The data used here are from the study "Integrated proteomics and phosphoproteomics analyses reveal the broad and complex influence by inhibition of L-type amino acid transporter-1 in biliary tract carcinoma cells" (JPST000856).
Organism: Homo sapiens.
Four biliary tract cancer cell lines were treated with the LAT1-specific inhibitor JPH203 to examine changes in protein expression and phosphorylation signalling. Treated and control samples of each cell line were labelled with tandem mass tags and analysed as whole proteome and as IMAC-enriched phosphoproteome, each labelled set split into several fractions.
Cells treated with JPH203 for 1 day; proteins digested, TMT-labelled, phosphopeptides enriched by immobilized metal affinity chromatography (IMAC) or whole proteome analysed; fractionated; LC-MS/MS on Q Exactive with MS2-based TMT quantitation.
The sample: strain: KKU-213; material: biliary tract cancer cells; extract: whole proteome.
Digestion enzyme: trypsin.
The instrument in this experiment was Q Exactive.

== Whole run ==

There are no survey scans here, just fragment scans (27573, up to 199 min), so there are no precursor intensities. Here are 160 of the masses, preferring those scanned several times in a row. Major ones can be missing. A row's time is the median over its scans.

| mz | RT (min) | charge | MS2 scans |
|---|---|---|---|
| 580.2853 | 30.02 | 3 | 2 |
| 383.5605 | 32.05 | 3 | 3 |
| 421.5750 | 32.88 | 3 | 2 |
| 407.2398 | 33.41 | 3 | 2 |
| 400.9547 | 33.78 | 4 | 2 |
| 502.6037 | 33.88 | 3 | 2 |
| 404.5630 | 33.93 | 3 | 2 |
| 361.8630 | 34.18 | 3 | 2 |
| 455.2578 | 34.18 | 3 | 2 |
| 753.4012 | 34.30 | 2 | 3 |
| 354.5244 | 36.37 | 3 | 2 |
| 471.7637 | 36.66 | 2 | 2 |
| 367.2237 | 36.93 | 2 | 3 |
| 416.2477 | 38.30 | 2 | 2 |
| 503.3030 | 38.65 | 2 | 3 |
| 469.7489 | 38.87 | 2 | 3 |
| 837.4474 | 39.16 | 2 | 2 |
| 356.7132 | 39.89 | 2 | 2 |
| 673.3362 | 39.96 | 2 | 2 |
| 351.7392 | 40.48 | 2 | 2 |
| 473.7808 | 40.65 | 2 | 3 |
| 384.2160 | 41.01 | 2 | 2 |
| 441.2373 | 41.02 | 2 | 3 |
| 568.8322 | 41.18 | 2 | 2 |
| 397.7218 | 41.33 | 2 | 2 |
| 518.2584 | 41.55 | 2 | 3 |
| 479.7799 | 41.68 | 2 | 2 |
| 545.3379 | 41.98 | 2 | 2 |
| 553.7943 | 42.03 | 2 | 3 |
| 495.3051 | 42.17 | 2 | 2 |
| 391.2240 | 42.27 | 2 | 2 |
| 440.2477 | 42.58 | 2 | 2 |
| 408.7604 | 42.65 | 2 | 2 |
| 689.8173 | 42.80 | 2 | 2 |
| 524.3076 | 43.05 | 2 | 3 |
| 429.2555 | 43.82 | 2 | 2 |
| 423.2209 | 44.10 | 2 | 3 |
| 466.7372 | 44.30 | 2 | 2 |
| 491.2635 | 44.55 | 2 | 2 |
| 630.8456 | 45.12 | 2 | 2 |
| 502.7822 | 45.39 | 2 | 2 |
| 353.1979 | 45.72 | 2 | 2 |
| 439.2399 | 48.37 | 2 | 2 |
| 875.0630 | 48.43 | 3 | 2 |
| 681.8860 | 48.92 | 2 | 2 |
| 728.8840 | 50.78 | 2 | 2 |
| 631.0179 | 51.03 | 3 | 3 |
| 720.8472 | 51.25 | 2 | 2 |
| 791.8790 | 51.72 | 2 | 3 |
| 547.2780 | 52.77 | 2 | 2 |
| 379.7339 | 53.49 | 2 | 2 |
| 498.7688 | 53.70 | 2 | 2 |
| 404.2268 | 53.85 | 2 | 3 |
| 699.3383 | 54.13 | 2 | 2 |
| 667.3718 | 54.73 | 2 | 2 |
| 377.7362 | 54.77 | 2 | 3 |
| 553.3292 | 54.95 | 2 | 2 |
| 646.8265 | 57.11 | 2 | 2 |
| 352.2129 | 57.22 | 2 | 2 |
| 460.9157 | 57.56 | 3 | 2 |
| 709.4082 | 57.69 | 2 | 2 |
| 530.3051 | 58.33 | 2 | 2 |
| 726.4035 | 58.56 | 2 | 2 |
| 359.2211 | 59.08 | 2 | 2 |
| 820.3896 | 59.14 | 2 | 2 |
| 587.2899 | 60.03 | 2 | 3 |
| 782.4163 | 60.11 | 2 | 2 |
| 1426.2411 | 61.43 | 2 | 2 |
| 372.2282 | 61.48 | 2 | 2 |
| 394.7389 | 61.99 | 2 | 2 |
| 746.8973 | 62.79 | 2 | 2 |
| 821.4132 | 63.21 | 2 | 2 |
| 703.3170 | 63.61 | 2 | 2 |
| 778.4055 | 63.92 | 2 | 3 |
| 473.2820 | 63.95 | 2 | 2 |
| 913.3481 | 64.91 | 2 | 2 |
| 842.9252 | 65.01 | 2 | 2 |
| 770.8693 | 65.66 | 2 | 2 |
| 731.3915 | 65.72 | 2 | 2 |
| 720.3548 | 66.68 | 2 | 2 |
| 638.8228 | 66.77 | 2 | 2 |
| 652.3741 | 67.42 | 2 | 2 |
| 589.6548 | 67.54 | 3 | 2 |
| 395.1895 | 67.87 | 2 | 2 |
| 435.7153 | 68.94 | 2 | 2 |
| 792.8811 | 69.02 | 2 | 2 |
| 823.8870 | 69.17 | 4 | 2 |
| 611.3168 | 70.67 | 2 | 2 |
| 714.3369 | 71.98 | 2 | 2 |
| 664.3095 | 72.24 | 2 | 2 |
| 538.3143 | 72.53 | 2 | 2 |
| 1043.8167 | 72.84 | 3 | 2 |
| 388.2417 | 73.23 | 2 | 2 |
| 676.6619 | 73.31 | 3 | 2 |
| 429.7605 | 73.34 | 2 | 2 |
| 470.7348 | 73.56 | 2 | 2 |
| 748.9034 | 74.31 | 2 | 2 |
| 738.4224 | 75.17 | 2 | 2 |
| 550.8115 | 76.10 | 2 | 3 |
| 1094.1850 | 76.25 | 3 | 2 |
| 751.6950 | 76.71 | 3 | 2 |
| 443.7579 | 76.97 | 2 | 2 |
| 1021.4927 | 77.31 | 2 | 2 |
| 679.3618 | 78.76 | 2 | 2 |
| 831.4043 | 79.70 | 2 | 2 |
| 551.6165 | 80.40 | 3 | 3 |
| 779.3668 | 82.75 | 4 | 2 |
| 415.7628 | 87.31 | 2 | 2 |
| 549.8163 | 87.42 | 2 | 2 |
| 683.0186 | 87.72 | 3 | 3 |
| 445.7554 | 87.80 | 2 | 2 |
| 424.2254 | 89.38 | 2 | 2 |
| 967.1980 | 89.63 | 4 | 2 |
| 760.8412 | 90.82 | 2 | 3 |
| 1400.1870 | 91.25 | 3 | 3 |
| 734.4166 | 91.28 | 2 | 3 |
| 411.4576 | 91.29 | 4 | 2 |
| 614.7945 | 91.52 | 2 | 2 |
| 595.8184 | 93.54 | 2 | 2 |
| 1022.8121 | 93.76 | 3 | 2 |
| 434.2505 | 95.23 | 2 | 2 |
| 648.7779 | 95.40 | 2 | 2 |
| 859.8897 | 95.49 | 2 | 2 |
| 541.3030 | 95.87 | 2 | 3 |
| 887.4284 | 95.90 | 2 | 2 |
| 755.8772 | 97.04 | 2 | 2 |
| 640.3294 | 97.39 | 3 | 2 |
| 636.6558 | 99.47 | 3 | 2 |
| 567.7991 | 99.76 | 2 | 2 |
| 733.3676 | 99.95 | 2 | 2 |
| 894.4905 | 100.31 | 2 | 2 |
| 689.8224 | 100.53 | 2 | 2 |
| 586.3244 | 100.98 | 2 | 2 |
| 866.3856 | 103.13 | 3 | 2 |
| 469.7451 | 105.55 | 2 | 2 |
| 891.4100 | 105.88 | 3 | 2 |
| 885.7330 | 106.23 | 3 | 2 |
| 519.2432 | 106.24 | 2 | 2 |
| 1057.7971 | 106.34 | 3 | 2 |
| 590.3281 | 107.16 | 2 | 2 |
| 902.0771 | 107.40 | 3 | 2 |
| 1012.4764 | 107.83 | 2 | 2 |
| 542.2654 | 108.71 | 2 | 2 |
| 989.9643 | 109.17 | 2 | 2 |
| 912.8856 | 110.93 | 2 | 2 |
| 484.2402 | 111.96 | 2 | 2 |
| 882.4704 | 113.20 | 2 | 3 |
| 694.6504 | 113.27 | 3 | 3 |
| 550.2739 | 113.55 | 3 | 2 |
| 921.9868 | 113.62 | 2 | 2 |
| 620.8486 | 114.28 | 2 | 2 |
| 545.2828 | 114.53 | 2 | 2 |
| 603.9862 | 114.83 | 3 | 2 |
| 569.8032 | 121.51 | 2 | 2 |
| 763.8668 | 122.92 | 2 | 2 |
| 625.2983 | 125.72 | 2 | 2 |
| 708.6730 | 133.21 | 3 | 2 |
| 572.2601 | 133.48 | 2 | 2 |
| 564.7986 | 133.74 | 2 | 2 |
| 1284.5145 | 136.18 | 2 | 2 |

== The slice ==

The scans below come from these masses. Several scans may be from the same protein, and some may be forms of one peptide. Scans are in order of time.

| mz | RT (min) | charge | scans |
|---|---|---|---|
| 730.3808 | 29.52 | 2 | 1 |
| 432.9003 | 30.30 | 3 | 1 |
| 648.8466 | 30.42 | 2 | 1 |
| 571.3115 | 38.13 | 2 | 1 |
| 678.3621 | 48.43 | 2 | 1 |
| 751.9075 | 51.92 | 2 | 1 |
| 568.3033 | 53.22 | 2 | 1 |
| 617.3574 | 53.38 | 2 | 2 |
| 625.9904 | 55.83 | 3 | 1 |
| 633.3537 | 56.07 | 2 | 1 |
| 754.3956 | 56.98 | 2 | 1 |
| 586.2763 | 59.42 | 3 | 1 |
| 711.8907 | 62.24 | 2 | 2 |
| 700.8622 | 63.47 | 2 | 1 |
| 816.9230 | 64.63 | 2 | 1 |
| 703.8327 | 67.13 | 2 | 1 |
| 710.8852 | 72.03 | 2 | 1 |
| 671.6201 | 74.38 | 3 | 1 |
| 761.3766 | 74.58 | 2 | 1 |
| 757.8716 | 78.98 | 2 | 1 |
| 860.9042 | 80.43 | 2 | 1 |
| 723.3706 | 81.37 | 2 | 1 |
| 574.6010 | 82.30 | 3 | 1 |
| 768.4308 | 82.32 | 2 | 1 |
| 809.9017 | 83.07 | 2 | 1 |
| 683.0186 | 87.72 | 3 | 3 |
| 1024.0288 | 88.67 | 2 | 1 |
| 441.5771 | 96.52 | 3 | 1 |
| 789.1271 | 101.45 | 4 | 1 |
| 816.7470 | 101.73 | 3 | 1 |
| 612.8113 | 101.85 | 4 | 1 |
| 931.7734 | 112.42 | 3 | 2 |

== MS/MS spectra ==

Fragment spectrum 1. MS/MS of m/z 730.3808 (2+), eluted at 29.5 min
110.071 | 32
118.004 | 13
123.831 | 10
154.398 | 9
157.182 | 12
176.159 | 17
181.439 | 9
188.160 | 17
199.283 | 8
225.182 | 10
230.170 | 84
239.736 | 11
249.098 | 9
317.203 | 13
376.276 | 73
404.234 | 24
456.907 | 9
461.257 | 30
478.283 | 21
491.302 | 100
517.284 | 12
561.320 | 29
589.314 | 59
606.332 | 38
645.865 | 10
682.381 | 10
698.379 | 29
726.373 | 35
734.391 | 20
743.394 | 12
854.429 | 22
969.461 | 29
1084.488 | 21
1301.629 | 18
Ion assignments: y1 +K[TMT6plex] = 376.276, y2 +D = 491.302, y3 +N[Deamidated] = 606.332, y4 +Q = 734.391, b1 +[TMT6plex]-S = 317.203, b2 +S = 404.234, b3 +G = 461.257, b4 +Q = 589.314, b5 +H = 726.373, b6 +Q = 854.429, b7 +N[Deamidated] = 969.461, b8 +D = 1084.488, a4 = 561.320, a5 = 698.379, H immonium = 110.071, intact tag = 230.170
Suggested sequence: [TMT6plex]-SSGQHQN[Deamidated]DK[TMT6plex] (confidence 99%)
Source protein: Basigin (BSG, P35613)

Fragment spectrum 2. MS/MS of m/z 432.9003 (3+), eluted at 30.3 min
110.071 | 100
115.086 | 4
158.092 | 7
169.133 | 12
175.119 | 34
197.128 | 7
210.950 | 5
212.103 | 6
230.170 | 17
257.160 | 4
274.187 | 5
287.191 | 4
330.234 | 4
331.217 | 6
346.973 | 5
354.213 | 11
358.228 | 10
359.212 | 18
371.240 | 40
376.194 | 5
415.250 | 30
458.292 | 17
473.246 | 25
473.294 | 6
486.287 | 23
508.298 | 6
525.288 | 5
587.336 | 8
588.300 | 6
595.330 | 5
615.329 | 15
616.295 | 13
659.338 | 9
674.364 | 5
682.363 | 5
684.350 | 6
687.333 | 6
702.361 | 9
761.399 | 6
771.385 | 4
Ion assignments: y1 +R = 175.119, y2 +V = 274.187, y3 +P = 371.240, y4 +H = 508.298, y5 +S = 595.330, y6 +S = 682.363, b1 +[TMT6plex]-G = 287.191, b2 +A = 358.228, b3 +G = 415.250, b4 +A = 486.287, b5 +E = 615.329, b6 +S = 702.361, y1-NH3 = 158.092, y2-NH3 = 257.160, y3-NH3 = 354.213, b6-H2O = 684.350, b7-H2O = 771.385, a2 = 330.234, a4 = 458.292, a5 = 587.336, a6 = 674.364, internal-PV-CO = 169.133, internal-PV = 197.128, H immonium = 110.071, intact tag = 230.170
Suggested sequence: [TMT6plex]-GAGAESSHPVR (confidence 99%)
Source protein: Cation-independent mannose-6-phosphate receptor (IGF2R, P11717)
Probable second peptide in the scan: [TMT6plex]-EPC[Carbamidomethyl]AHPNSR [z=3] - y3 = 376.194, y4 = 473.246, b3 = 616.295, b4 = 687.333

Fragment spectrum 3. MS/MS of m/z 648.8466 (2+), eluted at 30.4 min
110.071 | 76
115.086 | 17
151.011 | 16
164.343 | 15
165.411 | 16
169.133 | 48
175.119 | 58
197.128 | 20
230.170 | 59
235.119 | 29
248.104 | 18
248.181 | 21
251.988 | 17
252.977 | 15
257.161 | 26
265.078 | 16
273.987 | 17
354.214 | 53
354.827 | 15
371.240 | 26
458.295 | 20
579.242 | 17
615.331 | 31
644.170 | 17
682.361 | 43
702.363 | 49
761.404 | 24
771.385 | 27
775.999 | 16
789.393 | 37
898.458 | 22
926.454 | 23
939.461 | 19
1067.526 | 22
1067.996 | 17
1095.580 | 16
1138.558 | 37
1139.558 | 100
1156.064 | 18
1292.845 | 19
The same neutral mass as scan 2, at another charge and at about the same time. Shared peaks include scan 2's b5, b6, y1, y3 and y6.
Ion assignments: y1 +R = 175.119, y3 +PV = 371.240, y6 +SSH = 682.361, y9 +GAE = 939.461, b5 = 615.331, b6 +S = 702.363, b7 +S = 789.393, b8 +H = 926.454, y2-NH3 = 257.161, y3-NH3 = 354.214, b7-H2O = 771.385, a7 = 761.404, a8 = 898.458, internal-PV-CO = 169.133, internal-PV = 197.128, internal-HP = 235.119, H immonium = 110.071, intact tag = 230.170
Suggested sequence: [TMT6plex]-GAGAESSHPVR (confidence 99%)
Source protein: Cation-independent mannose-6-phosphate receptor (IGF2R, P11717)

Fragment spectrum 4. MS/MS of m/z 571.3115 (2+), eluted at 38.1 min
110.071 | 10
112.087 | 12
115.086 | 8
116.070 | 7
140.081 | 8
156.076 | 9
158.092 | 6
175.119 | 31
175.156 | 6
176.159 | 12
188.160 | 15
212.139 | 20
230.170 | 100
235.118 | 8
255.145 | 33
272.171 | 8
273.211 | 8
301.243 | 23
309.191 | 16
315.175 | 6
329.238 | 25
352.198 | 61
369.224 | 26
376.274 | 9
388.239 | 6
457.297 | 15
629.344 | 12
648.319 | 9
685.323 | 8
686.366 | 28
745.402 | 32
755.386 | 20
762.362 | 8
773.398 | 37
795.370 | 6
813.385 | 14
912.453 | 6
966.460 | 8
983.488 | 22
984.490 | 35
Ion assignments: y1 +R = 175.119, y2 +P = 272.171, y3 +P = 369.224, y7 = 685.323, y8 +Q = 813.385, b1 +[TMT6plex]-V = 329.238, b2 +Q = 457.297, b4 +DG = 629.344, b5 +G = 686.366, b6 +S = 773.398, y1-NH3 = 158.092, y2-NH3 = 255.145, y3-NH3 = 352.198, y8-H2O = 795.370, b6-H2O = 755.386, a1 = 301.243, a6 = 745.402, R-NH3 immonium = 112.087, intact tag = 230.170
Suggested sequence: [TMT6plex]-VQDGGSPPR (confidence 99%)
Source protein: Protocadherin-1 (PCDH1, Q08174) (or a close relative)

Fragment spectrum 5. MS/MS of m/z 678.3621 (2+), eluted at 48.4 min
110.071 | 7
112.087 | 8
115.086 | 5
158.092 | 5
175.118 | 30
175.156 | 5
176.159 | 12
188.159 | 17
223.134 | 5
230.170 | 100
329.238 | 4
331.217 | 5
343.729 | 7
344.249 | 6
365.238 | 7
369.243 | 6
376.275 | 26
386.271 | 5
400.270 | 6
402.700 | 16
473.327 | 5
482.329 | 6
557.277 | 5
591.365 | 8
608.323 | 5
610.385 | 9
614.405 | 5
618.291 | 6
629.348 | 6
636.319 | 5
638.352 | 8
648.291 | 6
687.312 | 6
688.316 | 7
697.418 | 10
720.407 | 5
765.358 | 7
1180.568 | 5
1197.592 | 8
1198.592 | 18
Ion assignments: y1 +K[TMT6plex] = 376.275, y3 +SQ = 591.365, y4 +E = 720.407, b3 +[TMT6plex]-YNE = 636.319, b4 +E = 765.358, a1 = 365.238, a3 = 608.323, intact tag = 230.170
Suggested sequence: [TMT6plex]-YNEESQK[TMT6plex] (confidence 90%)
Source protein: Integrin-linked kinase-associated serine/threonine phosphatase 2C (ILKAP, Q9H0C8)

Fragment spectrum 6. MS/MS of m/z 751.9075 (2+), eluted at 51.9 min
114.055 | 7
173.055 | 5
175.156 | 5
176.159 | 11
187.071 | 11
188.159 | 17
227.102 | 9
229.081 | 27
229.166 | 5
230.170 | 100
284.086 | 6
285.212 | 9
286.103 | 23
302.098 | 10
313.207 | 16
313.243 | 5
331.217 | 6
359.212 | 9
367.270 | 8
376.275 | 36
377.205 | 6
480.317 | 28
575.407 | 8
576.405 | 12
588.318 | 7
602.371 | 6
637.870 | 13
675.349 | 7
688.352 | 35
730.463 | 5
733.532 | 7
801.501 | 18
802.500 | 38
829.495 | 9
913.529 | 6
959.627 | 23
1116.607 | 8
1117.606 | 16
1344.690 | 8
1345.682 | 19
Ion assignments: y1 +K[TMT6plex] = 376.275, y2 +K[TMT6plex] = 733.532, y4 +PE = 959.627, y4(2+) = 480.317, y7(2+) +GEE = 637.870, b1 +[Acetyl]-A = 114.055, b2 +D = 229.081, b3 +G = 286.103, internal-DGE-H2O = 284.086, internal-DGE = 302.098, intact tag = 230.170
Suggested sequence: [Acetyl]-ADGEEPEK[TMT6plex]K[TMT6plex] (confidence 99%)
Source protein: NEDD8-activating enzyme E1 catalytic subunit (UBA3, Q8TBC4)

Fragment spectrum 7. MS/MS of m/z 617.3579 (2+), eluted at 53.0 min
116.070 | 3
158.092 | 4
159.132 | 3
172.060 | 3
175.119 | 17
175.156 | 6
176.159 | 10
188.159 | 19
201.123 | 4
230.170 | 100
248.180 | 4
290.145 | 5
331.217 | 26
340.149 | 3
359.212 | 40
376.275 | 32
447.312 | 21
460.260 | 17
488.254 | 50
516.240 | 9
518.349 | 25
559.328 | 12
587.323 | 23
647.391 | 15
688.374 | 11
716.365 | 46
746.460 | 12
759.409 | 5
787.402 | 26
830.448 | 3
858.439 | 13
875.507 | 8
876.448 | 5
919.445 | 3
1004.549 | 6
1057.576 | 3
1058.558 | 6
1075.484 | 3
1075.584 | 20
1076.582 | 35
Ion assignments: y1 +K[TMT6plex] = 376.275, y2 +A = 447.312, y3 +A = 518.349, y4 +E = 647.391, y5 +V = 746.460, y6 +E = 875.507, b1 +[TMT6plex]-E = 359.212, b2 +E = 488.254, b3 +V = 587.323, b4 +E = 716.365, b5 +A = 787.402, b6 +A = 858.439, a1 = 331.217, a2 = 460.260, a3 = 559.328, a4 = 688.374, a5 = 759.409, a6 = 830.448, intact tag = 230.170
Suggested sequence: [TMT6plex]-EEVEAAK[TMT6plex] (confidence 99%)
Source protein: UBX domain-containing protein 4 (UBXN4, Q92575)

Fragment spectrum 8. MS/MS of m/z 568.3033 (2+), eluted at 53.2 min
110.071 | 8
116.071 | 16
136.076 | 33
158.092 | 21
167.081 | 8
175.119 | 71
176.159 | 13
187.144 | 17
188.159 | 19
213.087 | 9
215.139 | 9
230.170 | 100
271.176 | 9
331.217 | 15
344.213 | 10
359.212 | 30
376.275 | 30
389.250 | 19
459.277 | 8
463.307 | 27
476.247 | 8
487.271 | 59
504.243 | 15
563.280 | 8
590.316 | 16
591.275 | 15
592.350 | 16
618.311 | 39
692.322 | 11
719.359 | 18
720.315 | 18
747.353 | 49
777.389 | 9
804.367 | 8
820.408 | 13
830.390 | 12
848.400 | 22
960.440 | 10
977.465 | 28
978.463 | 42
Ion assignments: y1 +R = 175.119, y3 +TI = 389.250, y6 +QME = 777.389, b1 +[TMT6plex]-E = 359.212, b2 +Q = 487.271, b3 +M = 618.311, b4 +E = 747.353, b5 +T = 848.400, y1-NH3 = 158.092, y2-NH3 = 271.176, b5-H2O = 830.390, a1 = 331.217, a2 = 459.277, a3 = 590.316, a4 = 719.359, a5 = 820.408, internal-TI-CO = 187.144, internal-TI = 215.139, intact tag = 230.170
Suggested sequence: [TMT6plex]-EQMETIR (confidence 99%)
Source protein: Probable ATP-dependent RNA helicase DDX41 (DDX41, Q9UJV9)

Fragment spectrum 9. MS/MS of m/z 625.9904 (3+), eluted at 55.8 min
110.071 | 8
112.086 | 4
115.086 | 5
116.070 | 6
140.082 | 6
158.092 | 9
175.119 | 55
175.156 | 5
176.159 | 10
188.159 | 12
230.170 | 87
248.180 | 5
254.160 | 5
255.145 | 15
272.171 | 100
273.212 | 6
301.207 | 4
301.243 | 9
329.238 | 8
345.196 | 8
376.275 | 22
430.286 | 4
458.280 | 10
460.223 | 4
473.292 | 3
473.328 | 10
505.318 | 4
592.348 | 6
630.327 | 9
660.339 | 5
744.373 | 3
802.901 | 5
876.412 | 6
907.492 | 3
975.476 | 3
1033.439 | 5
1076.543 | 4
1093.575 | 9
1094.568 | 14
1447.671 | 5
Ion assignments: y1 +R = 175.119, y2 +P = 272.171, b1 +[TMT6plex]-V = 329.238, b2 +E = 458.280, b4 +GD = 630.327, b5 +N = 744.373, b7 +C[Carbamidomethyl]E = 1033.439, b10(2+) +VK[TMT6plex]D = 802.901, y1-NH3 = 158.092, y2-H2O = 254.160, y2-NH3 = 255.145, a1 = 301.243, a2 = 430.286, internal-K[TMT6plex]D = 473.292, R-NH3 immonium = 112.086, intact tag = 230.170
Suggested sequence: [TMT6plex]-VEGDNC[Carbamidomethyl]EVK[TMT6plex]DPR (confidence 99%)
Source protein: Cation-independent mannose-6-phosphate receptor (IGF2R, P11717)

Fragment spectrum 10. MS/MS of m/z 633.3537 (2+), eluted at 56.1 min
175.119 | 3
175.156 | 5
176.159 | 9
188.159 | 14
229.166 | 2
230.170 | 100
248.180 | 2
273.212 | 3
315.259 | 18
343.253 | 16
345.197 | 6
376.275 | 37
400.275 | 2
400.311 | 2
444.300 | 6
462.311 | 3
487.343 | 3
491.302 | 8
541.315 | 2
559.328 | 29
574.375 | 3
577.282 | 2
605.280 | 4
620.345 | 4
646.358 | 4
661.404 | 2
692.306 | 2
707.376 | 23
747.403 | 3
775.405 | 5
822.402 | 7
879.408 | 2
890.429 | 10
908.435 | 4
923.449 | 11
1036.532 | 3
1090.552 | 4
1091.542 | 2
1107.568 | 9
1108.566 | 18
Ion assignments: y1 +K[TMT6plex] = 376.275, y2 +D = 491.302, y3 +E = 620.345, y4 +S = 707.376, y5 +D = 822.402, y6 +T = 923.449, b1 +[TMT6plex]-I = 343.253, b2 +T = 444.300, b3 +D = 559.328, b4 +S = 646.358, b5 +E = 775.405, b6 +D = 890.429, b3-H2O = 541.315, a1 = 315.259, a5 = 747.403, intact tag = 230.170
Suggested sequence: [TMT6plex]-ITDSEDK[TMT6plex] (confidence 99%)
Source protein: Basigin (BSG, P35613)

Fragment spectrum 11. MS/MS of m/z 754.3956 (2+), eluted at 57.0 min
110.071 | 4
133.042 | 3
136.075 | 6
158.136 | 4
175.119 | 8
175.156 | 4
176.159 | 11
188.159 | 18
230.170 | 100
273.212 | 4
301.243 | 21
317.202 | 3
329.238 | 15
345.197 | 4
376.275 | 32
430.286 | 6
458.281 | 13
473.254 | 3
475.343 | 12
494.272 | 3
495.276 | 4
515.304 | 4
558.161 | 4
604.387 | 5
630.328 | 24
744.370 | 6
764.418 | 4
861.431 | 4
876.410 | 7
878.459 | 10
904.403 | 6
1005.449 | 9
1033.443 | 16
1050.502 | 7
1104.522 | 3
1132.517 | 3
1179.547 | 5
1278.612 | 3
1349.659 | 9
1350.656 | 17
Compared with scan 9, the neutral mass is about 368.17 Da lighter. Shared peaks include that scan's b1, b2, b4, b5 and b7.
Ion assignments: y1 +K[TMT6plex] = 376.275, y2 +V = 475.343, y3 +E = 604.387, y4 +C[Carbamidomethyl] = 764.418, y5 +N = 878.459, y7 +GD = 1050.502, y8 +E = 1179.547, b1 +[TMT6plex]-V = 329.238, b2 +E = 458.281, b3 +G = 515.304, b4 +D = 630.328, b5 +N = 744.370, b6 +C[Carbamidomethyl] = 904.403, b7 +E = 1033.443, b8 +V = 1132.517, y5-NH3 = 861.431, a1 = 301.243, a2 = 430.286, a6 = 876.410, a7 = 1005.449, a8 = 1104.522, C(cam) immonium = 133.042, intact tag = 230.170
Suggested sequence: [TMT6plex]-VEGDNC[Carbamidomethyl]EVK[TMT6plex] (confidence 99%)
Source protein: Cation-independent mannose-6-phosphate receptor (IGF2R, P11717)

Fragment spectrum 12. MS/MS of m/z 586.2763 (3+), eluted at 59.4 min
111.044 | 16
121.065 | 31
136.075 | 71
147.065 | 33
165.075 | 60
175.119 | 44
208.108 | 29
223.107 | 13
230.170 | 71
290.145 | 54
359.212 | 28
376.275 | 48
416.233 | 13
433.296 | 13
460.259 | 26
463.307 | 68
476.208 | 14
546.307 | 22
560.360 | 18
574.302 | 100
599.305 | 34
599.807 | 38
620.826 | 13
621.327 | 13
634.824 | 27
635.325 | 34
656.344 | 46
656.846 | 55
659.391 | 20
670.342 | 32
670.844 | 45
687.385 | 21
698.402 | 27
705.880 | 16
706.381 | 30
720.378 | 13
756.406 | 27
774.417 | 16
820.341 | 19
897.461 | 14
Ion assignments: y1 +R = 175.119, y2 +D = 290.145, y4 +AD = 476.208, y7 +SQE = 820.341, b1 +[TMT6plex]-E = 359.212, b2 +T = 460.259, b3 +N = 574.302, b4 +I = 687.385, b5 +S = 774.417, b5-H2O = 756.406, a3 = 546.307, a4 = 659.391, Y immonium = 136.075, intact tag = 230.170
Suggested sequence: [TMT6plex]-ETNISYSQEADDR (confidence 99%)
Source protein: Alkyldihydroxyacetonephosphate synthase, peroxisomal (AGPS, O00116)

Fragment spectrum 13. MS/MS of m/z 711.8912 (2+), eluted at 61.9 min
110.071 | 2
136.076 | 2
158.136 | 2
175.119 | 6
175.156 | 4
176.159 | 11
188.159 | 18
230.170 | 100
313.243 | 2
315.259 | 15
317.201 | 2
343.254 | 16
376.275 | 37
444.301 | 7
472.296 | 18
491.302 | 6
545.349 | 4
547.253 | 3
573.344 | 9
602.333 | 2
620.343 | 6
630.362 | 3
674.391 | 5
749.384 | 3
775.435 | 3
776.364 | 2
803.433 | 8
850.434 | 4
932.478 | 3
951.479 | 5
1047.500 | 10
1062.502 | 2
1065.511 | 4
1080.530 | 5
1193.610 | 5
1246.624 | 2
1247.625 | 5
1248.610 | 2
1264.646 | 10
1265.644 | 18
Ion assignments: y1 +K[TMT6plex] = 376.275, y2 +D = 491.302, y3 +E = 620.343, y4 +E = 749.384, y5 +T = 850.434, y6 +T = 951.479, y7 +E = 1080.530, b1 +[TMT6plex]-L = 343.254, b2 +E = 472.296, b3 +T = 573.344, b4 +T = 674.391, b5 +E = 803.433, b6 +E = 932.478, b7 +D = 1047.500, y3-H2O = 602.333, a1 = 315.259, a2 = 444.301, a3 = 545.349, a5 = 775.435, intact tag = 230.170
Suggested sequence: [TMT6plex]-LETTEEDK[TMT6plex] (confidence 99%)
Source protein: tRNA methyltransferase 10 homolog C (TRMT10C, Q7L0Y3)

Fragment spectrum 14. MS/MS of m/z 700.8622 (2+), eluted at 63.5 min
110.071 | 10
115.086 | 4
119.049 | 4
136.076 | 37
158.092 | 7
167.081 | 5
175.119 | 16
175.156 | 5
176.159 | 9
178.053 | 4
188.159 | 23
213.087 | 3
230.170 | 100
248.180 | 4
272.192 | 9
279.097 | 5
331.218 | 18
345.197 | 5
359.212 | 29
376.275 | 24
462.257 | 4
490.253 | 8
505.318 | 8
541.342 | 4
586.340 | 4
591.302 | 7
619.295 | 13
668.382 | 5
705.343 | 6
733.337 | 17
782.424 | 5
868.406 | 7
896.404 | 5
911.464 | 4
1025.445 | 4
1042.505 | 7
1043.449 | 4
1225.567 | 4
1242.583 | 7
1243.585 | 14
Ion assignments: y1 +K[TMT6plex] = 376.275, y2 +E = 505.318, y3 +Y = 668.382, y4 +N = 782.424, y5 +E = 911.464, y6 +M = 1042.505, b1 +[TMT6plex]-E = 359.212, b2 +M = 490.253, b3 +E = 619.295, b4 +N = 733.337, b5 +Y = 896.404, b6 +E = 1025.445, a1 = 331.218, a2 = 462.257, a3 = 591.302, a4 = 705.343, a5 = 868.406, Y immonium = 136.076, intact tag = 230.170
Suggested sequence: [TMT6plex]-EMENYEK[TMT6plex] (confidence 99%)
Source protein: THO complex subunit 7 (THOC7, Q6I9Y2)

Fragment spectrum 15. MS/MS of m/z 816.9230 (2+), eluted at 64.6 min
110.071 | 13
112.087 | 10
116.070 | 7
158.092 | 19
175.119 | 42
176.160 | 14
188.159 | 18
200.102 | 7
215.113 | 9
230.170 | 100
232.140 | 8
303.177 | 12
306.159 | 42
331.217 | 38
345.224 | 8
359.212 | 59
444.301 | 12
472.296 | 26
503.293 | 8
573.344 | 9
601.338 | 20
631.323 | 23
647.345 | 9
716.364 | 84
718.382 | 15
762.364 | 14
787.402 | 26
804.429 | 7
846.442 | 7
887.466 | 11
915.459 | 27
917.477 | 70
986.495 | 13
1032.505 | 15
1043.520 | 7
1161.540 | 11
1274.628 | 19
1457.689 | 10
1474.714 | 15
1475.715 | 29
Ion assignments: y1 +R = 175.119, y2 +G = 232.140, y3 +I = 345.224, y5 +GT = 503.293, y7 +GS = 647.345, y8 +A = 718.382, y9 +Q = 846.442, y10 +A = 917.477, y11 +D = 1032.505, y12 +E = 1161.540, y13 +L = 1274.628, b1 +[TMT6plex]-E = 359.212, b2 +L = 472.296, b3 +E = 601.338, b4 +D = 716.364, b5 +A = 787.402, b6 +Q = 915.459, b7 +A = 986.495, b8 +G = 1043.520, y1-NH3 = 158.092, y2-NH3 = 215.113, a1 = 331.217, a2 = 444.301, a3 = 573.344, a6 = 887.466, internal-AQ = 200.102, R-NH3 immonium = 112.087, intact tag = 230.170
Suggested sequence: [TMT6plex]-ELEDAQAGSGTIGR (confidence 99%)
Source protein: ATP-binding cassette sub-family D member 1 (ABCD1, P33897)

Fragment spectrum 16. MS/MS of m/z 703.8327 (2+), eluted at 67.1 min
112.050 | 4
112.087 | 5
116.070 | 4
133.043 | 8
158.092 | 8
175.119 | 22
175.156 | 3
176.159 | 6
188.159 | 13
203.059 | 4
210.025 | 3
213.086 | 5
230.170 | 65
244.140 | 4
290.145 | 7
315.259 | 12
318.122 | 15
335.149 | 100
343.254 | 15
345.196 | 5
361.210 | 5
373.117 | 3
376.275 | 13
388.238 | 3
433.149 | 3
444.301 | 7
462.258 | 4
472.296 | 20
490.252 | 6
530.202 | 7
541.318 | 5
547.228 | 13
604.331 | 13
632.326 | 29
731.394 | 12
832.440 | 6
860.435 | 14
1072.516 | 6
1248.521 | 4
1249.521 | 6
Ion assignments: y1 +R = 175.119, y2 +C[Carbamidomethyl] = 335.149, y4 +PN[Deamidated] = 547.228, b1 +[TMT6plex]-L = 343.254, b2 +E = 472.296, b3 +C[Carbamidomethyl] = 632.326, b4 +V = 731.394, b5 +E = 860.435, b7 +PN[Deamidated] = 1072.516, y1-NH3 = 158.092, y2-NH3 = 318.122, y3-NH3 = 433.149, y4-NH3 = 530.202, a1 = 315.259, a2 = 444.301, a3 = 604.331, a5 = 832.440, internal-PN[Deamidated] = 213.086, internal-PN[Deamidated]C[Carbamidomethyl] = 373.117, R-NH3 immonium = 112.087, C(cam) immonium = 133.043, intact tag = 230.170
Suggested sequence: [TMT6plex]-LEC[Carbamidomethyl]VEPN[Deamidated]C[Carbamidomethyl]R (confidence 99%)
Source protein: Ribosomal protein eL42-like (RPL36AL, Q969Q0) (or a close relative)

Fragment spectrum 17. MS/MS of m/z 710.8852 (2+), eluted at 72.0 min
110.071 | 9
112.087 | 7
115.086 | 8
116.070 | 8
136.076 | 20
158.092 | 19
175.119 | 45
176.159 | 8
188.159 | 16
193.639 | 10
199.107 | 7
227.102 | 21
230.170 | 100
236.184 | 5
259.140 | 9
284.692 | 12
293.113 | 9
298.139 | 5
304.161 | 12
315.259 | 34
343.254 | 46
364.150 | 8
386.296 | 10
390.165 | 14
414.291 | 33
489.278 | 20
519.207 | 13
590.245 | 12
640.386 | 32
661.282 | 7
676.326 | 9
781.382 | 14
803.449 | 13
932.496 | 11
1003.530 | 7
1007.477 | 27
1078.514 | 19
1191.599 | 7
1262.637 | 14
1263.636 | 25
Ion assignments: y1 +R = 175.119, y5 = 489.278, y7 +YE = 781.382, y9 +PE = 1007.477, y10 +A = 1078.514, b1 +[TMT6plex]-L = 343.254, b2 +A = 414.291, b4 +PE = 640.386, b5 +Y = 803.449, b6 +E = 932.496, b7 +A = 1003.530, y1-NH3 = 158.092, y2-NH3 = 259.140, a1 = 315.259, a2 = 386.296, internal-PE-CO = 199.107, internal-PE = 227.102, internal-EY = 293.113, internal-APE = 298.139, internal-YEA = 364.150, internal-PEY = 390.165, internal-PEYE = 519.207, internal-PEYEA = 590.245, internal-PEYEAA = 661.282, R-NH3 immonium = 112.087, Y immonium = 136.076, intact tag = 230.170
Suggested sequence: [TMT6plex]-LAPEYEAAATR (confidence 99%)
Source protein: Protein disulfide-isomerase A3 (PDIA3, P30101)

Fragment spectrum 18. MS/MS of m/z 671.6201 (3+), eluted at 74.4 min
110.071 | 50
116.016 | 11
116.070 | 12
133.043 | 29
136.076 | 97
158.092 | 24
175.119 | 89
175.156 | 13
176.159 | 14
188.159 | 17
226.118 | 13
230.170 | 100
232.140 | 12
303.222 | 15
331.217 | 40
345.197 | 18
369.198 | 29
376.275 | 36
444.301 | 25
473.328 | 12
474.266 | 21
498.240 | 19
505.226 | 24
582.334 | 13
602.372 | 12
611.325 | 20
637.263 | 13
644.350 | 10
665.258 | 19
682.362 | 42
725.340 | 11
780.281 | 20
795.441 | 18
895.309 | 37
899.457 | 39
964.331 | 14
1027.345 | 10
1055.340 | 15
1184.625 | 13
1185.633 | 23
Ion assignments: y1 +R = 175.119, y2 +G = 232.140, y3 +H = 369.198, y4 +E = 498.240, y5 +L = 611.325, y6 +A = 682.362, y7 +L = 795.441, b1 +[TMT6plex]-D = 345.197, b2 +C[Carbamidomethyl] = 505.226, b3 +C[Carbamidomethyl] = 665.258, b4 +N[Deamidated] = 780.281, b5 +D = 895.309, b6 +C[Carbamidomethyl] = 1055.340, y1-NH3 = 158.092, a3 = 637.263, a6 = 1027.345, H immonium = 110.071, C(cam) immonium = 133.043, Y immonium = 136.076, intact tag = 230.170
Suggested sequence: [TMT6plex]-DC[Carbamidomethyl]C[Carbamidomethyl]N[Deamidated]DC[Carbamidomethyl]YLALEHGR (confidence 99%)
Source protein: Mediator of RNA polymerase II transcription subunit 13 (MED13, Q9UHV7)

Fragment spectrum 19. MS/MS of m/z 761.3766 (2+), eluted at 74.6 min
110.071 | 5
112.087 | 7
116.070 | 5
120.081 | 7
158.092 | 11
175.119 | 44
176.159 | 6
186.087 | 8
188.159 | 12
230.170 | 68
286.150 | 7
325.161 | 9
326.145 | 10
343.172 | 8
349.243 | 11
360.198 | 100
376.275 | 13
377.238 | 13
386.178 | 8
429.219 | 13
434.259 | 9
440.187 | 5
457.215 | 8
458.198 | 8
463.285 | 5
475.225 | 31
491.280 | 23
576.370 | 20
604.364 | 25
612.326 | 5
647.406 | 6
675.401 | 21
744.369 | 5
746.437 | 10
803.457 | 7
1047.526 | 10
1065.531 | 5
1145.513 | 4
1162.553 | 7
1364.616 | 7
Ion assignments: y1 +R = 175.119, y3 +GQ = 360.198, y4 +N[Deamidated] = 475.225, y12 = 1145.513, b1 +[TMT6plex]-F = 377.238, b2 +G = 434.259, b3 +G = 491.280, b4 +L = 604.364, b5 +A = 675.401, b6 +A = 746.437, b7 +G = 803.457, b9 +ED = 1047.526, b10 +N[Deamidated] = 1162.553, y1-NH3 = 158.092, y2-NH3 = 286.150, y3-NH3 = 343.172, y4-H2O = 457.215, y4-NH3 = 458.198, a1 = 349.243, a3 = 463.285, a4 = 576.370, a5 = 647.406, internal-GQ = 186.087, R-NH3 immonium = 112.087, F immonium = 120.081, intact tag = 230.170
Suggested sequence: [TMT6plex]-FGGLAAGEDN[Deamidated]GQR (confidence 99%)
Source protein: Alkyldihydroxyacetonephosphate synthase, peroxisomal (AGPS, O00116)

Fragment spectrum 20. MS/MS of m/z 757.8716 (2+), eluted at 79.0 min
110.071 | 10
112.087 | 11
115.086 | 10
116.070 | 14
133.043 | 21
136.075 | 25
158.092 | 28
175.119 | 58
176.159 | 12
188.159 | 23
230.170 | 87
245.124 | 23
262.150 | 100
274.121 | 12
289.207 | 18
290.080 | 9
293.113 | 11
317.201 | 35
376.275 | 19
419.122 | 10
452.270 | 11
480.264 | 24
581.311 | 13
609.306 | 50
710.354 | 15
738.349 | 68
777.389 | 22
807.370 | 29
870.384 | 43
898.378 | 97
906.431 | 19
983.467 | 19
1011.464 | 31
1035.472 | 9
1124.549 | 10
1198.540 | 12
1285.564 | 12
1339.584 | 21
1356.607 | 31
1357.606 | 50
Ion assignments: y1 +R = 175.119, y2 +S = 262.150, y6 = 777.389, y7 +E = 906.431, y8 +E = 1035.472, y9 +Y = 1198.540, b1 +[TMT6plex]-S = 317.201, b2 +Y = 480.264, b3 +E = 609.306, b4 +E = 738.349, b5 +C[Carbamidomethyl] = 898.378, b6 +I = 1011.464, b7 +I = 1124.549, y1-NH3 = 158.092, y2-NH3 = 245.124, a1 = 289.207, a2 = 452.270, a3 = 581.311, a4 = 710.354, a5 = 870.384, a6 = 983.467, internal-C[Carbamidomethyl]I = 274.121, internal-EC[Carbamidomethyl] = 290.080, internal-YE = 293.113, internal-EEC[Carbamidomethyl] = 419.122, R-NH3 immonium = 112.087, C(cam) immonium = 133.043, Y immonium = 136.075, intact tag = 230.170
Suggested sequence: [TMT6plex]-SYEEC[Carbamidomethyl]IIESR (confidence 99%)
Source protein: Cation-independent mannose-6-phosphate receptor (IGF2R, P11717)

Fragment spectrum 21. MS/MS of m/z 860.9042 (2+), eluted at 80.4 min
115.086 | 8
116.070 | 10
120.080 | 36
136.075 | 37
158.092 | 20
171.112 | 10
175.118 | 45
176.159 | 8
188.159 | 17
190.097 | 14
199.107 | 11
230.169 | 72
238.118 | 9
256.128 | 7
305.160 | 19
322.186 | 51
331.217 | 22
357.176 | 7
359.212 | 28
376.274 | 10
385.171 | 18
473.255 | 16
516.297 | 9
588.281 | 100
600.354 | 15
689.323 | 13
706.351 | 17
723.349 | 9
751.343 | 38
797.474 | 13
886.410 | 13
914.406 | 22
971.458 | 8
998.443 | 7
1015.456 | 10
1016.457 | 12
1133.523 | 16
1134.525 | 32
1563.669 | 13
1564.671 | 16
Ion assignments: y1 +R = 175.118, y2 +F = 322.186, y6 = 706.351, y9 +YYT = 1133.523, b1 +[TMT6plex]-E = 359.212, b2 +N = 473.255, b3 +D = 588.281, b4 +Y = 751.343, b5 +Y = 914.406, b6 +T = 1015.456, y1-NH3 = 158.092, y2-NH3 = 305.160, y6-NH3 = 689.323, a1 = 331.217, a4 = 723.349, a5 = 886.410, internal-TP-CO = 171.112, internal-TP = 199.107, internal-PTG-H2O = 238.118, internal-PTG = 256.128, internal-TPTG = 357.176, internal-PTGE = 385.171, F immonium = 120.080, Y immonium = 136.075, intact tag = 230.169, b6 iso1 = 1016.457
Suggested sequence: [TMT6plex]-ENDYYTPTGEFR (confidence 99%)
Source protein: Dolichyl-diphosphooligosaccharide--protein glycosyltransferase subunit STT3A (STT3A, P46977)

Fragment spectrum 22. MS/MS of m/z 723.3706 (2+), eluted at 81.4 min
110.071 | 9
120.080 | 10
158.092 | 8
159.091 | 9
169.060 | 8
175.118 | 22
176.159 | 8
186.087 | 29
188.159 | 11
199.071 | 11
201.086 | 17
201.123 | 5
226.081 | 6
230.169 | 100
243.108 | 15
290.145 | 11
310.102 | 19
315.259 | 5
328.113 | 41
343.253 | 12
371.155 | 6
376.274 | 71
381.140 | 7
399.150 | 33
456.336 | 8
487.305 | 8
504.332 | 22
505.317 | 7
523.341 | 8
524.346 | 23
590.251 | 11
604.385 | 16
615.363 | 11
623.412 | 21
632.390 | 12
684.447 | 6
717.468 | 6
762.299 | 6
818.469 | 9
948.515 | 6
Ion assignments: y1 +R = 175.118, y2 +D = 290.145, y6 = 590.251, y8 +GD = 762.299, b1 +[TMT6plex]-L = 343.253, b2 +L = 456.336, b4 +ID = 684.447, y1-NH3 = 158.092, a1 = 315.259, intact tag = 230.169
Suggested sequence: [TMT6plex]-LLIDGDGAGDDR (confidence 90%)
Source protein: THO complex subunit 7 (THOC7, Q6I9Y2)

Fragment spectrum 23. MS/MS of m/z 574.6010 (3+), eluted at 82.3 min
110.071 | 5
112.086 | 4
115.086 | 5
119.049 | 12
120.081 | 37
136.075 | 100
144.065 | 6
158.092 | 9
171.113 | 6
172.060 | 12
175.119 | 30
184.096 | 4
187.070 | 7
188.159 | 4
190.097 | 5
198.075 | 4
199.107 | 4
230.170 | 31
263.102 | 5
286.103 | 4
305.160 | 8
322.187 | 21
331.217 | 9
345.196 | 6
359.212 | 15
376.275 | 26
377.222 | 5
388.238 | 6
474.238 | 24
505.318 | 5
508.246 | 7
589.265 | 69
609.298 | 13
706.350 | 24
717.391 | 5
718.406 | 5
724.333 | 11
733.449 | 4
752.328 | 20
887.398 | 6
Compared with scan 21, this peptide measures about 0.99 Da heavier. The peaks in common include scan 21's b1, y1, y2 and y6. Shifted by that mass: that scan's b2 to 474.238, b3 to 589.265, b4 to 752.328.
Ion assignments: y1 +R = 175.119, y2 +F = 322.187, y4 +GE = 508.246, y5 +T = 609.298, y6 +P = 706.350, b1 +[TMT6plex]-E = 359.212, b2 +N[Deamidated] = 474.238, b3 +D = 589.265, b4 +Y = 752.328, y1-NH3 = 158.092, y2-NH3 = 305.160, a1 = 331.217, a4 = 724.333, internal-TP-CO = 171.113, internal-GE = 187.070, internal-TP = 199.107, R-NH3 immonium = 112.086, F immonium = 120.081, Y immonium = 136.075, intact tag = 230.170
Suggested sequence: [TMT6plex]-EN[Deamidated]DYYTPTGEFR (confidence 99%)
Source protein: Dolichyl-diphosphooligosaccharide--protein glycosyltransferase subunit STT3A (STT3A, P46977)

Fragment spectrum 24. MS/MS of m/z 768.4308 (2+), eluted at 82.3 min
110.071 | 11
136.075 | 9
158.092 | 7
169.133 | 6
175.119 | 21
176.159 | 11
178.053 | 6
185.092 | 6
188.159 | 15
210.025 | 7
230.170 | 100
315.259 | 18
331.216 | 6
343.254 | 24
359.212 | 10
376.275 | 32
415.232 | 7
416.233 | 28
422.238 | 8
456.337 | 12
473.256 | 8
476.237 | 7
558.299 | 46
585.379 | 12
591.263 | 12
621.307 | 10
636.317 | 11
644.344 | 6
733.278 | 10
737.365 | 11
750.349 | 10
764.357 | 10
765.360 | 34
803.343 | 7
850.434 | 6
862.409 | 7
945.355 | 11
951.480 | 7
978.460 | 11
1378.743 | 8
Compared with scan 13, this peptide measures about 113.08 Da heavier. The peaks in common include scan 13's b1, y1, y5 and y6. Moved by the same mass: scan 13's b2 to 585.379 (b3 here).
Ion assignments: y1 +K[TMT6plex] = 376.275, y5 = 850.434, y6 +T = 951.480, b1 +[TMT6plex]-L = 343.254, b2 +L = 456.337, b3 +E = 585.379, a1 = 315.259, intact tag = 230.170
Suggested sequence: [TMT6plex]-LLETTEEDK[TMT6plex] (confidence 99%)
Source protein: tRNA methyltransferase 10 homolog C (TRMT10C, Q7L0Y3)

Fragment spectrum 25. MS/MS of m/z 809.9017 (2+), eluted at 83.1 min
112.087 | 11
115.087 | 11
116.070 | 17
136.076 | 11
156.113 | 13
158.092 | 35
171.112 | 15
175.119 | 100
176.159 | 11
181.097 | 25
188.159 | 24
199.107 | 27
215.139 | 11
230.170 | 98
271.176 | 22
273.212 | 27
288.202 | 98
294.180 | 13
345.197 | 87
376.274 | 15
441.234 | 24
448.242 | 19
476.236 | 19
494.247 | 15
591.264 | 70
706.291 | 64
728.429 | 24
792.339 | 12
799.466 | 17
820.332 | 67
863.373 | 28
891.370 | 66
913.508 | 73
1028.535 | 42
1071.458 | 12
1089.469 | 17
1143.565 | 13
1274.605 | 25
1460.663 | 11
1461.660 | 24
Ion assignments: y1 +R = 175.119, y2 +I = 288.202, y6 = 728.429, y7 +A = 799.466, y8 +N = 913.508, y9 +D = 1028.535, y10 +N[Deamidated] = 1143.565, y11 +M = 1274.605, b1 +[TMT6plex]-D = 345.197, b2 +M = 476.236, b3 +N[Deamidated] = 591.264, b4 +D = 706.291, b5 +N = 820.332, b6 +A = 891.370, b8 +PT = 1089.469, y1-NH3 = 158.092, y2-NH3 = 271.176, b8-H2O = 1071.458, a2 = 448.242, a5 = 792.339, a6 = 863.373, internal-PT-CO = 171.112, internal-PT-H2O = 181.097, internal-PT = 199.107, internal-TI = 215.139, internal-PTIE = 441.234, R-NH3 immonium = 112.087, intact tag = 230.170
Suggested sequence: [TMT6plex]-DMN[Deamidated]DNAPTIEIR (confidence 99%)
Source protein: Protocadherin-1 (PCDH1, Q08174)

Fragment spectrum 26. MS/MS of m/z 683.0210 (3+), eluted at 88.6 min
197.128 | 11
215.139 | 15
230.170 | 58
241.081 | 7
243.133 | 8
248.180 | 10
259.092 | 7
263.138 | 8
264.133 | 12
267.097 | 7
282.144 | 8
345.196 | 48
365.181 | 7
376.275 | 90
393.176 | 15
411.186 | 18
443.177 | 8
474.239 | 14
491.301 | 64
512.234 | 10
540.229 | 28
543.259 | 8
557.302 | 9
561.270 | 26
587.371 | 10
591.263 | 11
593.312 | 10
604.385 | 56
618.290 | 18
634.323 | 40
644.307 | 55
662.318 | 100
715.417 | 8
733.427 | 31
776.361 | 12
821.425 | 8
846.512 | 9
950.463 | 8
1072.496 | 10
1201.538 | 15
Ion assignments: y1 +K[TMT6plex] = 376.275, y2 +D = 491.301, y3 +L = 604.385, y4 +E = 733.427, y5 +L = 846.512, b1 +[TMT6plex]-N[Deamidated] = 345.196, b2 +E = 474.239, b3 +S = 561.270, b4 +T = 662.318, b8 = 1072.496, b9 +E = 1201.538, y4-H2O = 715.417, b3-H2O = 543.259, b4-H2O = 644.307, a4 = 634.323, internal-EL-CO = 215.139, internal-EE-H2O = 241.081, internal-EL = 243.133, internal-EE = 259.092, internal-PPS-H2O = 264.133, internal-PPS = 282.144, internal-PPSE = 411.186, internal-PSEE = 443.177, internal-PPSEE = 540.229, intact tag = 230.170
Suggested sequence: [TMT6plex]-N[Deamidated]ESTPPSEELELDK[TMT6plex] (confidence 99%)
Source protein: tRNA methyltransferase 10 homolog C (TRMT10C, Q7L0Y3)

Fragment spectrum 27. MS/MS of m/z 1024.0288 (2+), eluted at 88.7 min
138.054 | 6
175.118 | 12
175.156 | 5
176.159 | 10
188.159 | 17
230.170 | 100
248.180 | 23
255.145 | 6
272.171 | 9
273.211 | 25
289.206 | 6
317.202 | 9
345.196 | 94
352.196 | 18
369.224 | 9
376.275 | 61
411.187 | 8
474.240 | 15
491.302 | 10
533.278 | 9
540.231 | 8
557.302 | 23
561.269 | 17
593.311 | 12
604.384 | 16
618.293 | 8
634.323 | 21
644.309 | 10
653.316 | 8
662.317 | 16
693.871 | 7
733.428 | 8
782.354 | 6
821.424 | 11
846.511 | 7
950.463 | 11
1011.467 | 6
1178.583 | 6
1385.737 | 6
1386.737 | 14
Same neutral mass as scan 26, at another charge and at about the same time. The peaks in common include that scan's b2, b3, b4, y1, y2, y3, y4 and y5.
Ion assignments: y1 +K[TMT6plex] = 376.275, y2 +D = 491.302, y3 +L = 604.384, y4 +E = 733.428, y5 +L = 846.511, y10 = 1385.737, b1 +[TMT6plex]-N[Deamidated] = 345.196, b2 +E = 474.240, b3 +S = 561.269, b4 +T = 662.317, b4-H2O = 644.309, a1 = 317.202, a3 = 533.278, a4 = 634.323, internal-PPSE = 411.187, internal-PPSEE = 540.231, internal-PPSEEL = 653.316, intact tag = 230.170
Suggested sequence: [TMT6plex]-N[Deamidated]ESTPPSEELELDK[TMT6plex] (confidence 99%)
Source protein: tRNA methyltransferase 10 homolog C (TRMT10C, Q7L0Y3)

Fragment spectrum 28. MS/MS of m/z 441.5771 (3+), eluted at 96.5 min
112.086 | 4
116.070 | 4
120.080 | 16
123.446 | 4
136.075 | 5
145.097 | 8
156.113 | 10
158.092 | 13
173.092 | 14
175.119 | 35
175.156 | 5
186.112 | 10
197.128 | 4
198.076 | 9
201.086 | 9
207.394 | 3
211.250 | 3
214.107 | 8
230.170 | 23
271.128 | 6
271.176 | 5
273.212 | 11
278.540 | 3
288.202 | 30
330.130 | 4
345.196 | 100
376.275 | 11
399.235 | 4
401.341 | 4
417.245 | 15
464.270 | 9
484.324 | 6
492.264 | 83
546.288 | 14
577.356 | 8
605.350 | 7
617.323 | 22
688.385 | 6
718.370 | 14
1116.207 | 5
Ion assignments: y1 +R = 175.119, y2 +L = 288.202, y3 +E = 417.245, y4 +E = 546.288, y5 +A = 617.323, y6 +T = 718.370, b1 +[TMT6plex]-N[Deamidated] = 345.196, b2 +F = 492.264, b3 +I = 605.350, y1-NH3 = 158.092, y2-NH3 = 271.176, y3-H2O = 399.235, b4-H2O = 688.385, a2 = 464.270, a3 = 577.356, internal-TA-CO = 145.097, internal-TA = 173.092, internal-AE = 201.086, internal-AEE = 330.130, R-NH3 immonium = 112.086, F immonium = 120.080, intact tag = 230.170
Suggested sequence: [TMT6plex]-N[Deamidated]FITAEELR (confidence 99%)
Source protein: Alpha-actinin-4 (ACTN4, O43707)

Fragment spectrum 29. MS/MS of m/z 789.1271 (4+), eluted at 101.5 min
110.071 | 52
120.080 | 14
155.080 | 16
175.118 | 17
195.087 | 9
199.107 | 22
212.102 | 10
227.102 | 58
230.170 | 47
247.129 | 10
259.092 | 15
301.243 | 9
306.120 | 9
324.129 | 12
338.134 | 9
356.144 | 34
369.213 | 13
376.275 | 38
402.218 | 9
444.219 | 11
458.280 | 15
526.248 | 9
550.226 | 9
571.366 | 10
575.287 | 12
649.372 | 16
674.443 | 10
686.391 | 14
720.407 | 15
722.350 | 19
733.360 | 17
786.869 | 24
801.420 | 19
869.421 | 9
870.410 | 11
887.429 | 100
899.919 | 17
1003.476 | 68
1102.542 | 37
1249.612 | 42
Ion assignments: y1 +R = 175.118, y5 = 575.287, y7 +GT = 733.360, y9 +PG = 887.429, y9(2+) = 444.219, b2 +[TMT6plex]-VE = 458.280, b3 +L = 571.366, b4 +D = 686.391, b5 +D = 801.420, b7 +SD = 1003.476, b8 +V = 1102.542, b9 +F = 1249.612, b11(2+) +HG = 722.350, b12(2+) +E = 786.869, b14(2+) +PE = 899.919, y9-H2O = 869.421, y9-NH3 = 870.410, a1 = 301.243, internal-PG = 155.080, internal-HG = 195.087, internal-EP-CO = 199.107, internal-PGG = 212.102, internal-EP = 227.102, internal-EE = 259.092, internal-HGE-H2O = 306.120, internal-HGE = 324.129, internal-EPE-H2O = 338.134, internal-EPE = 356.144, H immonium = 110.071, F immonium = 120.080, intact tag = 230.170
Suggested sequence: [TMT6plex]-VELDDSDVFHGEPEPEELPGGTGSQQR (confidence 99%)
Source protein: Rho guanine nucleotide exchange factor 11 (ARHGEF11, O15085)

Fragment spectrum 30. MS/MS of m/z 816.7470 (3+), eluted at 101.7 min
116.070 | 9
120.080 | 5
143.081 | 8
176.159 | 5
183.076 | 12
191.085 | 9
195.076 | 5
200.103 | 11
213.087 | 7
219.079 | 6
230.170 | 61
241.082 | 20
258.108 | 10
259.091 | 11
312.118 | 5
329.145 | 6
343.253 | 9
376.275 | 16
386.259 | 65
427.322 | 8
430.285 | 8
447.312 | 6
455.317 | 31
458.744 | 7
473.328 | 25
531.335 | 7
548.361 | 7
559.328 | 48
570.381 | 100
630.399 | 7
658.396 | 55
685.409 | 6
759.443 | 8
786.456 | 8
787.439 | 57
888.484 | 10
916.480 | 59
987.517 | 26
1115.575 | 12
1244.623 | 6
Ion assignments: y1 +P = 116.070, y2 +K[TMT6plex] = 473.328, y3 +P = 570.381, y4 +D = 685.409, y5 +T = 786.456, b1 +[TMT6plex]-L = 343.253, b2 +S = 430.285, b3 +E = 559.328, b4 +V = 658.396, b5 +E = 787.439, b6 +E = 916.480, b7 +A = 987.517, b8 +Q = 1115.575, b9 +E = 1244.623, y2-H2O = 455.317, a3 = 531.335, a4 = 630.399, a5 = 759.443, a6 = 888.484, internal-SM-CO = 191.085, internal-AQ = 200.103, internal-DP = 213.087, internal-SM = 219.079, internal-EE-H2O = 241.082, internal-QE = 258.108, internal-EE = 259.091, internal-EAQ = 329.145, intact tag = 230.170
Suggested sequence: [TMT6plex]-LSEVEEAQEASMETDPK[TMT6plex]P (confidence 99%)
Source protein: THO complex subunit 7 (THOC7, Q6I9Y2)

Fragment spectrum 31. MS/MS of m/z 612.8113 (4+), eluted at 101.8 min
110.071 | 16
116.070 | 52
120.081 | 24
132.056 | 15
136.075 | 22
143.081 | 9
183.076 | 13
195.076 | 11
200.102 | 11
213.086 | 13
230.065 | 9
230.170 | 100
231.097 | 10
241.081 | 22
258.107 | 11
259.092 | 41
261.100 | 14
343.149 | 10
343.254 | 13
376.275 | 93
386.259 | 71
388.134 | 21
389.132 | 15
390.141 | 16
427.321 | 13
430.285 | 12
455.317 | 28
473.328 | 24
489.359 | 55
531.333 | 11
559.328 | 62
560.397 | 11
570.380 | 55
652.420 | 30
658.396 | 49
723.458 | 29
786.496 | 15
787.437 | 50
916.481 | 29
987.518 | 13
Same neutral mass as scan 30, at another charge and at about the same time. Recurring here: that scan's b3, b4, b5, b6, b7, y1, y2 and y3.
Ion assignments: y1 +P = 116.070, y2 +K[TMT6plex] = 473.328, y3 +P = 570.380, b1 +[TMT6plex]-L = 343.254, b2 +S = 430.285, b3 +E = 559.328, b4 +V = 658.396, b5 +E = 787.437, b6 +E = 916.481, b7 +A = 987.518, y2-H2O = 455.317, a3 = 531.333, intact tag = 230.170
Suggested sequence: [TMT6plex]-LSEVEEAQEASMETDPK[TMT6plex]P (confidence 99%)
Source protein: THO complex subunit 7 (THOC7, Q6I9Y2)

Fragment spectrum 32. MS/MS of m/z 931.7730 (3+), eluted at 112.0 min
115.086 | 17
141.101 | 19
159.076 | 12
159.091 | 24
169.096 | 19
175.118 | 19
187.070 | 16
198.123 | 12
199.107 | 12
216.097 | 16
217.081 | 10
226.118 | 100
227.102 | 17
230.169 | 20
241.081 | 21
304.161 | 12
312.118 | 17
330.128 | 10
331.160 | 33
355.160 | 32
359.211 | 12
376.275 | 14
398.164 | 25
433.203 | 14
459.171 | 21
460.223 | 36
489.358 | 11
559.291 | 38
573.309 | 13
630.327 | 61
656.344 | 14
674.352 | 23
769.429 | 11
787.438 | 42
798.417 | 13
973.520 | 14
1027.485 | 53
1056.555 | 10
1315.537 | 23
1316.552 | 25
Ion assignments: y1 +R = 175.118, y2 +E = 304.161, y3 +E = 433.203, y10 = 1315.537, b1 +[TMT6plex]-E = 359.211, b3 +AE = 559.291, b4 +A = 630.327, b6 +PA = 798.417, b9 +GGD = 1027.485, internal-PAG = 226.118, internal-PAGGD = 398.164, W immonium = 159.091, intact tag = 230.169
Suggested sequence: [TMT6plex]-EAEAPAGGDPAGLLPPEWEEDEER (confidence 90%)
Source protein: Charged multivesicular body protein 7 (CHMP7, Q8WUX9)

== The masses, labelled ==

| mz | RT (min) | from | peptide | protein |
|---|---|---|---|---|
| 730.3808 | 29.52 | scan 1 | [TMT6plex]-SSGQHQN[Deamidated]DK[TMT6plex] | BSG |
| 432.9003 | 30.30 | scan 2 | [TMT6plex]-GAGAESSHPVR | IGF2R |
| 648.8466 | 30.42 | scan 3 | [TMT6plex]-GAGAESSHPVR | IGF2R |
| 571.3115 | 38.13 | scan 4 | [TMT6plex]-VQDGGSPPR | PCDH1 (or a close relative) |
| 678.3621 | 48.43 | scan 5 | [TMT6plex]-YNEESQK[TMT6plex] | ILKAP |
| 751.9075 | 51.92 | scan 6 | [Acetyl]-ADGEEPEK[TMT6plex]K[TMT6plex] | UBA3 |
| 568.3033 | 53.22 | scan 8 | [TMT6plex]-EQMETIR | DDX41 |
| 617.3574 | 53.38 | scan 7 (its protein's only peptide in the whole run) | [TMT6plex]-EEVEAAK[TMT6plex] | UBXN4 (rests on one peptide) |
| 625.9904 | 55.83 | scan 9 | [TMT6plex]-VEGDNC[Carbamidomethyl]EVK[TMT6plex]DPR | IGF2R |
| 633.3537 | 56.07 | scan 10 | [TMT6plex]-ITDSEDK[TMT6plex] | BSG |
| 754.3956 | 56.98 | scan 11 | [TMT6plex]-VEGDNC[Carbamidomethyl]EVK[TMT6plex] | IGF2R |
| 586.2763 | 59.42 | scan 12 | [TMT6plex]-ETNISYSQEADDR | AGPS |
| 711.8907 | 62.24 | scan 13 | [TMT6plex]-LETTEEDK[TMT6plex] | TRMT10C |
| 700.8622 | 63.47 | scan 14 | [TMT6plex]-EMENYEK[TMT6plex] | THOC7 |
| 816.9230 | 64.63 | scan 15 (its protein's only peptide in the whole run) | [TMT6plex]-ELEDAQAGSGTIGR | ABCD1 (rests on one peptide) |
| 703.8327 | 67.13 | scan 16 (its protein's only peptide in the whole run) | [TMT6plex]-LEC[Carbamidomethyl]VEPN[Deamidated]C[Carbamidomethyl]R | RPL36AL (or a close relative) (rests on one peptide) |
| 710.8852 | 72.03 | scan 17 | [TMT6plex]-LAPEYEAAATR | PDIA3 |
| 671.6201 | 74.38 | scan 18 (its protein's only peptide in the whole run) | [TMT6plex]-DC[Carbamidomethyl]C[Carbamidomethyl]N[Deamidated]DC[Carbamidomethyl]YLALEHGR | MED13 (rests on one peptide) |
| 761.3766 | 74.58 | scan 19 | [TMT6plex]-FGGLAAGEDN[Deamidated]GQR | AGPS |
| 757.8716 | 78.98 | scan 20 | [TMT6plex]-SYEEC[Carbamidomethyl]IIESR | IGF2R |
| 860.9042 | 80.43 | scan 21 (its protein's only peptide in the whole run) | [TMT6plex]-ENDYYTPTGEFR | STT3A (rests on one peptide) |
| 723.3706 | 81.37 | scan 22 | [TMT6plex]-LLIDGDGAGDDR | THOC7 |
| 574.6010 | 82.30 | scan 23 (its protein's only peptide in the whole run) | [TMT6plex]-EN[Deamidated]DYYTPTGEFR | STT3A (rests on one peptide) |
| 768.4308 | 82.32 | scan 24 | [TMT6plex]-LLETTEEDK[TMT6plex] | TRMT10C |
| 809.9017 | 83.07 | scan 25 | [TMT6plex]-DMN[Deamidated]DNAPTIEIR | PCDH1 |
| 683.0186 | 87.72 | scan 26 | [TMT6plex]-N[Deamidated]ESTPPSEELELDK[TMT6plex] | TRMT10C |
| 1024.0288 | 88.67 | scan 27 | [TMT6plex]-N[Deamidated]ESTPPSEELELDK[TMT6plex] | TRMT10C |
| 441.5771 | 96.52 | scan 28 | [TMT6plex]-N[Deamidated]FITAEELR | ACTN4 |
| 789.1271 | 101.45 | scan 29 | [TMT6plex]-VELDDSDVFHGEPEPEELPGGTGSQQR | ARHGEF11 |
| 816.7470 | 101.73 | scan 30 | [TMT6plex]-LSEVEEAQEASMETDPK[TMT6plex]P | THOC7 |
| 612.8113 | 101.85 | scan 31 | [TMT6plex]-LSEVEEAQEASMETDPK[TMT6plex]P | THOC7 |
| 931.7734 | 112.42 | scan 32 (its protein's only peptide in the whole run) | [TMT6plex]-EAEAPAGGDPAGLLPPEWEEDEER | CHMP7 (rests on one peptide) |

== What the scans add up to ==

- Scans 1 and 10: 2 peptides of Basigin (BSG, P35613). These scans cover residues 258-264 and 367-375 of its 385 residues.
- Scans 2, 3, 9, 11 and 20: 4 peptides of Cation-independent mannose-6-phosphate receptor (IGF2R, P11717). These scans cover residues 1222-1233, 1913-1922 and 2426-2436 of its 2491 residues.
- Scans 4 and 25: 2 peptides of Protocadherin-1 (PCDH1, Q08174). These scans cover residues 252-260 and 379-390 of its 1060 residues. 1 of the peptides could also come from a close relative.
- Scans 12 and 19: 2 peptides of Alkyldihydroxyacetonephosphate synthase, peroxisomal (AGPS, O00116). These scans cover residues 170-182 and 491-503 of its 658 residues.
- Scans 13, 24, 26 and 27: 3 peptides of tRNA methyltransferase 10 homolog C (TRMT10C, Q7L0Y3). These scans cover residues 52-65 and 165-173 of its 403 residues.
- Scans 14, 22, 30 and 31: 3 peptides of THO complex subunit 7 (THOC7, Q6I9Y2). These scans cover residues 14-25, 77-83 and 187-204 of its 204 residues.